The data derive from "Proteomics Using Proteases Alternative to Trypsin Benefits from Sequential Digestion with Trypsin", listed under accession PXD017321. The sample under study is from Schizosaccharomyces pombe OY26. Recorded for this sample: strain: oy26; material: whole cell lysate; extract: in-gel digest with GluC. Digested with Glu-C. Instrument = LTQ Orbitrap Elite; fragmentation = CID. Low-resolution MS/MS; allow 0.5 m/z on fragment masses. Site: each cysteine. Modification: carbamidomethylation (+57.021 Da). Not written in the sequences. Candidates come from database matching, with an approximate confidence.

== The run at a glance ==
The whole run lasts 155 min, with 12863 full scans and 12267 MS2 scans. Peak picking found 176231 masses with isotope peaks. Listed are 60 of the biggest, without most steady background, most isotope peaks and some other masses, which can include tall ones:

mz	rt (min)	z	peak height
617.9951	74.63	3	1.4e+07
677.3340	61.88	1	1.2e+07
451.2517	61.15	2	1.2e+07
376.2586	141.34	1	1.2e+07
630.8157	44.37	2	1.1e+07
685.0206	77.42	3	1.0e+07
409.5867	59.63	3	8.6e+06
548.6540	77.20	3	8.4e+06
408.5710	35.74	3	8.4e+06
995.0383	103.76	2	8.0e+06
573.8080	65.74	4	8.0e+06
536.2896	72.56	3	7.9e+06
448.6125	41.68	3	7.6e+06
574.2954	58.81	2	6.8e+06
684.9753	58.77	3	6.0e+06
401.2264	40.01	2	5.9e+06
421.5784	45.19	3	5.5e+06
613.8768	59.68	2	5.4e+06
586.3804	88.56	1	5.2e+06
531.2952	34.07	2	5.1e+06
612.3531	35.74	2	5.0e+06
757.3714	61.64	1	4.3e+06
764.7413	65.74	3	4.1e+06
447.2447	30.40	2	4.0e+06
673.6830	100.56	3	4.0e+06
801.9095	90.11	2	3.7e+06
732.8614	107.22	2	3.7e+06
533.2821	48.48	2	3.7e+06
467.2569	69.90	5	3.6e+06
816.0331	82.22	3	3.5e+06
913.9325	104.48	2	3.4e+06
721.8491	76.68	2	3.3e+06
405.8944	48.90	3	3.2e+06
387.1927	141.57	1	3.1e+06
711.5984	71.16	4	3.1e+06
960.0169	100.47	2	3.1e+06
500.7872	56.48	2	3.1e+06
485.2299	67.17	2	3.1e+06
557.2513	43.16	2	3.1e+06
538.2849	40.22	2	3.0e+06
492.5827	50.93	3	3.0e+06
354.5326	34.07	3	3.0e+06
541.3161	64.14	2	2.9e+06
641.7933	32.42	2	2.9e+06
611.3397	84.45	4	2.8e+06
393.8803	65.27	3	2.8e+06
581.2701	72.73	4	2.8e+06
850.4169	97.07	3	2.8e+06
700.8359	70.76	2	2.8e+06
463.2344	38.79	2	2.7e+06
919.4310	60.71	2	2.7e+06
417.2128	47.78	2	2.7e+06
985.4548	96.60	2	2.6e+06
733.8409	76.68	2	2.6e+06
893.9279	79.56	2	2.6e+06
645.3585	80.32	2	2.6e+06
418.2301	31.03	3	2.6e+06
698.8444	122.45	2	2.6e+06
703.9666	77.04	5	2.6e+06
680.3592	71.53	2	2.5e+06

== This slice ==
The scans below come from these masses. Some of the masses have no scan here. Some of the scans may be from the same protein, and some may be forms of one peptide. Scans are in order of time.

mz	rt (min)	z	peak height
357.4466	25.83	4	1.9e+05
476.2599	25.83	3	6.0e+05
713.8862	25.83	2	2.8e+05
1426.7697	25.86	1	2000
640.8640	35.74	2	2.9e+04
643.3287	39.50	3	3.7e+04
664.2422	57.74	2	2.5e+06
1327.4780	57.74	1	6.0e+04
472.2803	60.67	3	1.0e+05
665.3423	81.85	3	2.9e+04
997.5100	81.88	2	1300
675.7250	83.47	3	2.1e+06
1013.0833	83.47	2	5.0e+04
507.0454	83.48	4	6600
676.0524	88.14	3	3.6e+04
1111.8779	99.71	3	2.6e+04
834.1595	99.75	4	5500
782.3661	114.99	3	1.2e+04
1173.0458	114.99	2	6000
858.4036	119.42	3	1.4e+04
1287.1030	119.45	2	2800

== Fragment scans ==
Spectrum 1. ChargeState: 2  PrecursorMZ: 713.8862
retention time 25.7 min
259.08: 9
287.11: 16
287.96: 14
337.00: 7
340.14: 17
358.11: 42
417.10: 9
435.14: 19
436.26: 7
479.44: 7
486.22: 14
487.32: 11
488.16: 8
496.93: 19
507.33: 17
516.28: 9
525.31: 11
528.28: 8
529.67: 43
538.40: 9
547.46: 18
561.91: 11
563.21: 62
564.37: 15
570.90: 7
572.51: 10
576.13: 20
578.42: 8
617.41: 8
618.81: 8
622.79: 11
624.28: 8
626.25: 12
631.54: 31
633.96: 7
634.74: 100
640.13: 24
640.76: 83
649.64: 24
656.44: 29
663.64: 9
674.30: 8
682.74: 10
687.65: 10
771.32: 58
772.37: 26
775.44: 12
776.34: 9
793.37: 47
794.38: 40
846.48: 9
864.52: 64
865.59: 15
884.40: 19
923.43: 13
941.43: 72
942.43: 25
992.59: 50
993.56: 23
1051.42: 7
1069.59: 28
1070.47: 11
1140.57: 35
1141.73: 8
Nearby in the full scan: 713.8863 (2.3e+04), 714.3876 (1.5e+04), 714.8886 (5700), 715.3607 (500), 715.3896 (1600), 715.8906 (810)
Interpreted peaks:
259.08: a3 or y2-H2O
287.11: b3
340.14: b4-H2O
358.11: b4
417.10: y4-H2O
435.14: y4
436.26: y4 iso1
486.22: b5
496.93: b10^2+
525.31: b6-H2O
547.46: b11^2+
563.21: y5
564.37: y5 iso1
570.90: y11^2+
634.74: y12^2+
656.44: b7
771.32: y7
772.37: y7 iso1
775.44: b8-H2O
793.37: b8
846.48: b9-H2O
864.52: b9
865.59: b9 iso1
884.40: y8
923.43: y9-H2O
941.43: y9
942.43: y9 iso1
992.59: b10
993.56: b10 iso1
1051.42: y10-H2O
1069.59: y10
1070.47: y10 iso1
1140.57: y11
1141.73: y11 iso1
Peptide candidates:
  TGKAKGLHAKTGEE	99%
From: Probable pyruvate decarboxylase Pdc101 (pdc101, Q92345)

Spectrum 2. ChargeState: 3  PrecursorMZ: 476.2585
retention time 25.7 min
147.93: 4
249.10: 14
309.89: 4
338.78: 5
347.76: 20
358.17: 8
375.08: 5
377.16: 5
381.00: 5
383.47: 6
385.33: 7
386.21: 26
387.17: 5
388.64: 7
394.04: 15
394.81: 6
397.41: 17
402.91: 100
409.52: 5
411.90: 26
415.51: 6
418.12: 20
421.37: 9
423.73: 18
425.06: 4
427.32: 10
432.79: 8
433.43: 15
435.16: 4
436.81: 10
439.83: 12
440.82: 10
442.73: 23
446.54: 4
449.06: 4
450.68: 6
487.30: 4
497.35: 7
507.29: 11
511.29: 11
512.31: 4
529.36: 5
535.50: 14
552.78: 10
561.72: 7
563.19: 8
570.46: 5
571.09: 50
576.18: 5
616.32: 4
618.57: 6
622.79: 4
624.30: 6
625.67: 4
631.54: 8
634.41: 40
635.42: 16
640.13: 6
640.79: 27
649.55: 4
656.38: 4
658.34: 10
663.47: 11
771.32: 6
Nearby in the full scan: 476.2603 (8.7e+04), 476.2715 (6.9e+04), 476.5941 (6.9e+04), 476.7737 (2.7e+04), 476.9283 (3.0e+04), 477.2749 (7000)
Same neutral mass as scan 1, at another charge and at about the same time. Shared peaks include that scan's b4, b7, y4, y5, y7 and y11^2+.
Interpreted peaks:
147.93: y1
358.17: b4
386.21: y7^2+
397.41: b8^2+
423.73: y12^3+ or b9-H2O^2+
432.79: b9^2+
435.16: y4
442.73: y8^2+ or y13^3+
535.50: y10^2+
563.19: y5
571.09: y11^2+
616.32: y6-H2O
631.54: b13-H2O^2+
634.41: y6
635.42: y6 iso1
640.79: b13^2+
656.38: b7
663.47: y13^2+
771.32: y7
Peptide candidates:
  TGKAKGLHAKTGEE	99%
From: Probable pyruvate decarboxylase Pdc101 (pdc101, Q92345)

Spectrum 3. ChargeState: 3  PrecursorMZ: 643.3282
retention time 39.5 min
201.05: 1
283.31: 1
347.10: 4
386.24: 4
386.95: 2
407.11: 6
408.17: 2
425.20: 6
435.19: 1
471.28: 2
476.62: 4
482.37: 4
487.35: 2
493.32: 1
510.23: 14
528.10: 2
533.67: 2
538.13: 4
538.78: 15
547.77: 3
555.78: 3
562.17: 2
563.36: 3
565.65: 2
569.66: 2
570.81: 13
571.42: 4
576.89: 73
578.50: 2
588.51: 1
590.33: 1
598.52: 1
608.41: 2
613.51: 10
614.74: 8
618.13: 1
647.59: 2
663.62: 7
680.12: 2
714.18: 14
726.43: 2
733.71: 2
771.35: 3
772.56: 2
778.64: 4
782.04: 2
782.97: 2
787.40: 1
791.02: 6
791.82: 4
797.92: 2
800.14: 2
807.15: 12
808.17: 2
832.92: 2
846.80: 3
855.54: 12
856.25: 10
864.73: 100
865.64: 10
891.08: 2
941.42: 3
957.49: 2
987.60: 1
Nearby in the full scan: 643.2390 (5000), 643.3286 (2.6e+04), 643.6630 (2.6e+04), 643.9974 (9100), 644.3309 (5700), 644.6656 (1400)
Interpreted peaks:
471.28: y9^2+
538.78: y16^3+
563.36: y5
576.89: y17^3+
663.62: y13^2+
714.18: y14^2+
778.64: y15^2+
807.15: y16^2+
855.54: y17-H2O^2+
856.25: y17-NH3^2+
864.73: y17^2+
941.42: y9
Peptide candidates:
  SLN(+0.98)GETGKAKGLHAKTGEE	75%
From: Probable pyruvate decarboxylase Pdc101 (pdc101, Q92345), if the peptide is right

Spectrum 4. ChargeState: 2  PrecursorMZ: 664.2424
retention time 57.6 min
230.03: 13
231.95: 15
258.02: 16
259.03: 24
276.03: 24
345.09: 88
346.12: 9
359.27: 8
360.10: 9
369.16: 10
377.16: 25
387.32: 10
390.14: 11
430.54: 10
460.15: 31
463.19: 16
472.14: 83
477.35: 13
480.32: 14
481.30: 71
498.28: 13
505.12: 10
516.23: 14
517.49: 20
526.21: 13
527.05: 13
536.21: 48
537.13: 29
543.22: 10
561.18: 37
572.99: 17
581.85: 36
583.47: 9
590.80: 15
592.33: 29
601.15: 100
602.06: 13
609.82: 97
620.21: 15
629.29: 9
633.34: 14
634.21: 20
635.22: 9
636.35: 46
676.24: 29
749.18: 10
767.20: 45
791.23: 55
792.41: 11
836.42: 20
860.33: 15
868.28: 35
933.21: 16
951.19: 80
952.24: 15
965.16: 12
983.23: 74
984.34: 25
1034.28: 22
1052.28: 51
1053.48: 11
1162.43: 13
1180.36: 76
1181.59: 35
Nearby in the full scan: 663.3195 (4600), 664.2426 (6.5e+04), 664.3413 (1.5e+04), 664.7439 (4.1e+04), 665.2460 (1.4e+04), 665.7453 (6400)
Interpreted peaks:
231.95: b2
258.02: y2-H2O
259.03: y2-NH3
276.03: y2
345.09: b3
360.10: y3-NH3
377.16: y3
460.15: b4
537.13: y4
543.22: b5-H2O
561.18: b5
676.24: b6
749.18: y6-H2O
767.20: y6
791.23: b7
792.41: b7 iso1
868.28: y7
933.21: b8-H2O
951.19: b8
952.24: b8 iso1
983.23: y8
984.34: y8 iso1
1034.28: b9-H2O
1052.28: b9
1162.43: b10-H2O
1180.36: b10
Peptide candidates:
  CAIDTDDCTQE	99%
From: Probable pyruvate decarboxylase Pdc101 (pdc101, Q92345)

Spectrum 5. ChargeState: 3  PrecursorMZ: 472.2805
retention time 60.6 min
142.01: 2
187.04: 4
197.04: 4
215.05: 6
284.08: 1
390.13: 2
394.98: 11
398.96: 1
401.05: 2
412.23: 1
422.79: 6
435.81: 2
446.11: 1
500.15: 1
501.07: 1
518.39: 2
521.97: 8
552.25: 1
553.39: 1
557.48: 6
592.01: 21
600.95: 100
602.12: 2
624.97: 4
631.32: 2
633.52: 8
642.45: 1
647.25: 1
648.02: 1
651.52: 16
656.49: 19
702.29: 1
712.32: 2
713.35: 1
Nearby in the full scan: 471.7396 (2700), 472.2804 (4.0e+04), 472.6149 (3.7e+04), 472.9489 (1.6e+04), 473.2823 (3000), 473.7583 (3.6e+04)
Interpreted peaks:
197.04: b2-H2O
215.05: b2
390.13: y3
394.98: y11-H2O^3+
518.39: y4
521.97: y9^2+
557.48: y10^2+
592.01: y11-H2O^2+
600.95: y11^2+
631.32: y5
651.52: y12^2+
Peptide candidates:
  LTSAIKVALQNKE	99%
From: Probable pyruvate decarboxylase Pdc101 (pdc101, Q92345)

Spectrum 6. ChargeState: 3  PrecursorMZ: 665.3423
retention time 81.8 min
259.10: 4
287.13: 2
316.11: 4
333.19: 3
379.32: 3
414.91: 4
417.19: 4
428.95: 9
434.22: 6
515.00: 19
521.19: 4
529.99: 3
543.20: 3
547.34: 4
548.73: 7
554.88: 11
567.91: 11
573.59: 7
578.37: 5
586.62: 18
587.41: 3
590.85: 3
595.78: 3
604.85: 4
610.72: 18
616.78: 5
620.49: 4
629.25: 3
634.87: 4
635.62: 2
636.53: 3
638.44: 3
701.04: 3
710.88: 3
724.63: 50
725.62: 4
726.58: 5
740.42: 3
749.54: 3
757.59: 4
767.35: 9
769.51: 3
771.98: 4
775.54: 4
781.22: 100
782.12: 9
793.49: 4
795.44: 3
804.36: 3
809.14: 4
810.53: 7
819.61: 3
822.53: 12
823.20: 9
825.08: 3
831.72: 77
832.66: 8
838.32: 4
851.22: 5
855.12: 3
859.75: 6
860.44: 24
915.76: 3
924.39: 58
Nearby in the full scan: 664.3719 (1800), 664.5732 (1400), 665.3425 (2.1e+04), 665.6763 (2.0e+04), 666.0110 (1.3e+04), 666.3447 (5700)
Interpreted peaks:
333.19: y3
428.95: b7^2+
434.22: y4
515.00: b9^2+
547.34: y5
554.88: b15^3+
586.62: b11^2+
724.63: b13^2+
757.59: b6
781.22: b14^2+
822.53: y7 or b15-H2O^2+
831.72: b15^2+
860.44: b16^2+
924.39: b17^2+
Peptide candidates:
  RRTIVMVGDGSFQLTGQE	99%
From: Probable pyruvate decarboxylase Pdc101 (pdc101, Q92345)

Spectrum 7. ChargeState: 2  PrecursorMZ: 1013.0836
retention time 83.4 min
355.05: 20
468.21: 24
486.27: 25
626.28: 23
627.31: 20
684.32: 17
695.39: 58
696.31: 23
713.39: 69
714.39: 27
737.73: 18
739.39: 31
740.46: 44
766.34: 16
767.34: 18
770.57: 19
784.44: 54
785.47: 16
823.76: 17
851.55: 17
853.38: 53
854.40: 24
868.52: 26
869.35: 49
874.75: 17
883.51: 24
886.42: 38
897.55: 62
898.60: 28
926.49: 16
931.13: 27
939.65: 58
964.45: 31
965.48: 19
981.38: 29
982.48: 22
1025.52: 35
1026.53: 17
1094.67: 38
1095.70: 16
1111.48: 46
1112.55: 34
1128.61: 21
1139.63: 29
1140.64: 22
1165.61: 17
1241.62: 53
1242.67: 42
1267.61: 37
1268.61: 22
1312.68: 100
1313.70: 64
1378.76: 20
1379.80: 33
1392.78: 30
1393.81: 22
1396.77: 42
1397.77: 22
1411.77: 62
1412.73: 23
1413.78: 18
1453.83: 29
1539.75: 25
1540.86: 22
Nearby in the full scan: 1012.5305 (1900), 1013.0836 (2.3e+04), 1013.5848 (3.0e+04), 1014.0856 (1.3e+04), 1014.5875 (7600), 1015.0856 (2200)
Interpreted peaks:
355.05: b4-H2O
468.21: b5-H2O
486.27: b5
695.39: b7-H2O
713.39: b7
714.39: b7 iso1
766.34: b8-H2O
767.34: b8-NH3
770.57: y14^2+
784.44: b8
785.47: b8 iso1
868.52: y8-H2O
886.42: y8
897.55: b9
898.60: b9 iso1
939.65: b18^2+
1025.52: b10
1026.53: b10 iso1
1128.61: y10
1139.63: b11
1140.64: b11 iso1
1241.62: y11
1242.67: y11 iso1
1267.61: b12
1268.61: b12 iso1
1312.68: y12
1313.70: y12 iso1
1378.76: b13-H2O
1396.77: b13
1397.77: b13 iso1
1411.77: y13
1412.73: y13 iso1
1453.83: b14
1539.75: y14
1540.86: y14 iso1
Peptide candidates:
  LTSAIKVALQNKEGPTLIE	99%
From: Probable pyruvate decarboxylase Pdc101 (pdc101, Q92345)

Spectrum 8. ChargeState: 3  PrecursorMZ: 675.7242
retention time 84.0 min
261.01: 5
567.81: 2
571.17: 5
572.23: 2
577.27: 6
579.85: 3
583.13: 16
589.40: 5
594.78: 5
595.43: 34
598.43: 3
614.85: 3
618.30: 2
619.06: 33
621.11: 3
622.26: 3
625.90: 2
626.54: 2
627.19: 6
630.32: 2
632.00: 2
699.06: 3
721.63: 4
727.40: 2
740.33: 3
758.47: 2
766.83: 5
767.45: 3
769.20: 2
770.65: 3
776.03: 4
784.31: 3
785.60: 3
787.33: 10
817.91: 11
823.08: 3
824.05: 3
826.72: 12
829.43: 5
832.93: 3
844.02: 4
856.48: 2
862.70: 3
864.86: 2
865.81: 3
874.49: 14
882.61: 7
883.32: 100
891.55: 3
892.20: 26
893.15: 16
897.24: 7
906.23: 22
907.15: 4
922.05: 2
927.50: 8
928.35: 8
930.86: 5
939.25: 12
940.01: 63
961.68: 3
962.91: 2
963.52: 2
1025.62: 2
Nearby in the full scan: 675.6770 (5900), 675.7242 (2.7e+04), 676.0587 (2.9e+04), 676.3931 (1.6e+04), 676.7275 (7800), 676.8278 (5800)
Same neutral mass as scan 7, in a different charge state. Recurring here: scan 7's b10, b18^2+ and y14^2+.
Interpreted peaks:
261.01: y2
583.13: b17-H2O^3+
699.06: b13^2+
758.47: y7
770.65: y14^2+
776.03: b15^2+
826.72: b16^2+
862.70: y16^2+
874.49: b17-NH3^2+ or b17-H2O^2+
883.32: b17^2+
906.23: y17^2+
940.01: b18^2+
1025.62: b10
Peptide candidates:
  LTSAIKVALQNKEGPTLIE	99%
From: Probable pyruvate decarboxylase Pdc101 (pdc101, Q92345)

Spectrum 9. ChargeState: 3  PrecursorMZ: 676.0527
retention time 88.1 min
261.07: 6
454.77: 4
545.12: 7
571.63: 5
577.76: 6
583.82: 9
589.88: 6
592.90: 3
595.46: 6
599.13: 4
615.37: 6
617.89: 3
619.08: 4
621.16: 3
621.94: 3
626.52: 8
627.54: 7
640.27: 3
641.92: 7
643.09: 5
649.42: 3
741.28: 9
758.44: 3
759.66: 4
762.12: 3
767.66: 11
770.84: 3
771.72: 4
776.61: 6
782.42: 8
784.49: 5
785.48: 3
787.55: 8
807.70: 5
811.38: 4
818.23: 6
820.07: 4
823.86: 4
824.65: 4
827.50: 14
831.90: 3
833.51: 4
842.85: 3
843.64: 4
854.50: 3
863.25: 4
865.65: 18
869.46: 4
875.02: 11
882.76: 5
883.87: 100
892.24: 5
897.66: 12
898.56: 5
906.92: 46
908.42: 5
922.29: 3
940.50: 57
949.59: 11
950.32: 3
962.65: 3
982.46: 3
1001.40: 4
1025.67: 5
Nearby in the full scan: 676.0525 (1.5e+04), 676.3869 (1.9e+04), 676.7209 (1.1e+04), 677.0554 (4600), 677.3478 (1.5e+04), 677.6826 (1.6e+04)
Against scan 7, this peptide measures about 0.98 Da heavier. The peaks in common include scan 7's b8, b9 and b10.
Interpreted peaks:
261.07: y2
758.44: y7
767.66: b15-H2O^2+ or b8-NH3
784.49: b8
785.48: b8 iso1
883.87: b17^2+
897.66: b9
898.56: b9 iso1
906.92: y17^2+
940.50: b18^2+
1001.40: y9
1025.67: b10
Peptide candidates:
  LTSAIKVALQN(+0.98)KEGPTLIE	85%
From: Probable pyruvate decarboxylase Pdc101 (pdc101, Q92345)

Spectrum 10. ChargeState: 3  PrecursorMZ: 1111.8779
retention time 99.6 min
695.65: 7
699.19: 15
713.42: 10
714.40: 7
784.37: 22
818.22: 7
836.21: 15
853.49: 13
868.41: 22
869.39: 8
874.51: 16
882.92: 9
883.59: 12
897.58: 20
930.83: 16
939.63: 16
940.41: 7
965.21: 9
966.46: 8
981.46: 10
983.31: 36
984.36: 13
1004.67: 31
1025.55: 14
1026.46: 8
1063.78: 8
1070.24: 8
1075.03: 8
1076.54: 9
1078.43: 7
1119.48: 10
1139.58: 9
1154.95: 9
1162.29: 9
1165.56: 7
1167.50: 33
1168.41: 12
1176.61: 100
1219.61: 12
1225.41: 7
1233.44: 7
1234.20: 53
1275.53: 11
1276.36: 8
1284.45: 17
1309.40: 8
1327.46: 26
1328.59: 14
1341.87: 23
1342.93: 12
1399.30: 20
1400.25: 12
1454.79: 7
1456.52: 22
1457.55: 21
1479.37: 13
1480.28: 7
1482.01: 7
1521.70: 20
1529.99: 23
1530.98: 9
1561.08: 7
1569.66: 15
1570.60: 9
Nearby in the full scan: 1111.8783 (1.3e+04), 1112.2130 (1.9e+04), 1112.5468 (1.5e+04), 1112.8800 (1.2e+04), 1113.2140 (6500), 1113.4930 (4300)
Against scan 7, the neutral mass is about 1308.46 Da heavier. Recurring here: scan 7's b7, b8, b9, b10, b11 and b18^2+.
Interpreted peaks:
699.19: b13^2+
713.42: b7
784.37: b8
868.41: y7
869.39: y7 iso1
882.92: b17^2+
897.58: b9
939.63: b18^2+
965.21: y8-H2O
983.31: y8
984.36: y8 iso1
1025.55: b10
1026.46: b10 iso1
1078.43: y9-H2O
1119.48: b21^2+
1139.58: b11
1154.95: y20^2+
1167.50: y10
1168.41: y10 iso1
1176.61: b22^2+
1284.45: b24^2+
1309.40: y11-H2O
1327.46: y11
1328.59: y11 iso1
1341.87: b25^2+
1399.30: b26^2+
1456.52: y12
1457.55: y12 iso1
1479.37: b27^2+
1529.99: b28^2+
1569.66: y13
1570.60: y13 iso1
Peptide candidates:
  LTSAIKVALQNKEGPTLIECAIDTDDCTQE	99%
From: Probable pyruvate decarboxylase Pdc101 (pdc101, Q92345)

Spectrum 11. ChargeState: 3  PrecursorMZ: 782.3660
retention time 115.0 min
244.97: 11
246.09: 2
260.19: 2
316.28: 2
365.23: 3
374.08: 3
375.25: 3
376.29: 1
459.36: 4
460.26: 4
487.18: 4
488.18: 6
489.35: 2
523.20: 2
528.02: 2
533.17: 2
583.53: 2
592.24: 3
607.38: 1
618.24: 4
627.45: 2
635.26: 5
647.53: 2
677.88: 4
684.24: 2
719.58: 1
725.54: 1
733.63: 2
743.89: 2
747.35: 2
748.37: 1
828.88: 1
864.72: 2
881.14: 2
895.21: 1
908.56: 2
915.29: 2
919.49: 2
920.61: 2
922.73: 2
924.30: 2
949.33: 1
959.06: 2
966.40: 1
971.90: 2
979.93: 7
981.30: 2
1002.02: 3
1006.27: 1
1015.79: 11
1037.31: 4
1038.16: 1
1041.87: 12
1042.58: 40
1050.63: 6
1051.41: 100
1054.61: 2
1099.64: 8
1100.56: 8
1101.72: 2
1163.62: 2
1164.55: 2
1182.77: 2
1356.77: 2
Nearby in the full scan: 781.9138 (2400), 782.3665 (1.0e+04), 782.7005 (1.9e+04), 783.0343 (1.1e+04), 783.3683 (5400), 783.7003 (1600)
Interpreted peaks:
244.97: y2
979.93: b18^2+
1015.79: b19^2+
1041.87: b20-H2O^2+
1051.41: b20^2+
1099.64: b21^2+
1164.55: b10-H2O
Peptide candidates:
  MQWGHIGWSVPSAMGYAVAAPE	90%
From: Probable pyruvate decarboxylase Pdc101 (pdc101, Q92345)

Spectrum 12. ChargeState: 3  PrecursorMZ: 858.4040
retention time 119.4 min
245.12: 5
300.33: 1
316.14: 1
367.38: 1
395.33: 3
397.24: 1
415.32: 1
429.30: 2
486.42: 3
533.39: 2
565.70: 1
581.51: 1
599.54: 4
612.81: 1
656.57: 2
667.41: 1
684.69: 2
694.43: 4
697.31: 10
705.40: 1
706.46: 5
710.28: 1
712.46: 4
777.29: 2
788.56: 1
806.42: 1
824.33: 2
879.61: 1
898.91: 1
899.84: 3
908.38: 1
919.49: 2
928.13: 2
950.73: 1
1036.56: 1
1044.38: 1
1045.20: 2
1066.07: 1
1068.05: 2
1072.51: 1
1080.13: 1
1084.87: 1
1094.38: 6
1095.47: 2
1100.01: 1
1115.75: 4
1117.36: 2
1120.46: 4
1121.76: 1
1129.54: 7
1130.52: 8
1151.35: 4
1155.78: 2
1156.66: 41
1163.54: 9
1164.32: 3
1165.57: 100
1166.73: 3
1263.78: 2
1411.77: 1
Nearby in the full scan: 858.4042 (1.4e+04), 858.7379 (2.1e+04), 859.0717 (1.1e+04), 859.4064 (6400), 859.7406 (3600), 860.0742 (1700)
Relative to scan 11, the neutral mass is about 228.11 Da heavier. The peaks in common include scan 11's y2. Shifted by that mass, divided by the ion's charge: that scan's b18^2+ to 1094.38 (b20^2+ here), b19^2+ to 1129.54 (b21^2+ here).
Interpreted peaks:
245.12: y2
486.42: y5
697.31: b12-NH3^2+ or b12-H2O^2+
777.29: y8
1094.38: b20^2+
1120.46: b21-H2O^2+
1129.54: b21^2+
1163.54: y12
Peptide candidates:
  VEMQWGHIGWSVPSAMGYAVAAPE	90%
From: Probable pyruvate decarboxylase Pdc101 (pdc101, Q92345)

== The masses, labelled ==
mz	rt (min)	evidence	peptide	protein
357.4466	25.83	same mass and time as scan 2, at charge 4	TGKAKGLHAKTGEE	pdc101
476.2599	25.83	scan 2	TGKAKGLHAKTGEE	pdc101
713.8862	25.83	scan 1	TGKAKGLHAKTGEE	pdc101
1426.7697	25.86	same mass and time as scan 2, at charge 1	TGKAKGLHAKTGEE	pdc101
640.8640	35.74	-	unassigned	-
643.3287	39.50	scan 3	SLN(+0.98)GETGKAKGLHAKTGEE (uncertain)	pdc101, if the peptide is right
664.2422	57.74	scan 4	CAIDTDDCTQE	pdc101
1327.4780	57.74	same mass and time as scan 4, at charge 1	CAIDTDDCTQE	pdc101
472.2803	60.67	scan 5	LTSAIKVALQNKE	pdc101
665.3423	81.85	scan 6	RRTIVMVGDGSFQLTGQE	pdc101
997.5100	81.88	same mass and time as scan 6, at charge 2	RRTIVMVGDGSFQLTGQE	pdc101
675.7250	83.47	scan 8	LTSAIKVALQNKEGPTLIE	pdc101
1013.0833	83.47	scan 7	LTSAIKVALQNKEGPTLIE	pdc101
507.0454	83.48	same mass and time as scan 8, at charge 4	LTSAIKVALQNKEGPTLIE	pdc101
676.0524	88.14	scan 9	LTSAIKVALQN(+0.98)KEGPTLIE	pdc101
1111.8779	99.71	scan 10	LTSAIKVALQNKEGPTLIECAIDTDDCTQE	pdc101
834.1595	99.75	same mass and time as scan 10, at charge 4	LTSAIKVALQNKEGPTLIECAIDTDDCTQE	pdc101
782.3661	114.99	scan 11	MQWGHIGWSVPSAMGYAVAAPE	pdc101
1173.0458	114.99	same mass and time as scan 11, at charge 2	MQWGHIGWSVPSAMGYAVAAPE	pdc101
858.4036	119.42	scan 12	VEMQWGHIGWSVPSAMGYAVAAPE	pdc101
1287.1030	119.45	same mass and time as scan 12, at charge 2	VEMQWGHIGWSVPSAMGYAVAAPE	pdc101

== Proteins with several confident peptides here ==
- Scans 1, 2, 4, 5, 6, 7, 8, 9, 10, 11 and 12: 8 peptides of Probable pyruvate decarboxylase Pdc101 (pdc101, Q92345). These scans cover residues 414-455 and 506-549 of its 569 residues. Scan 3 may belong here too.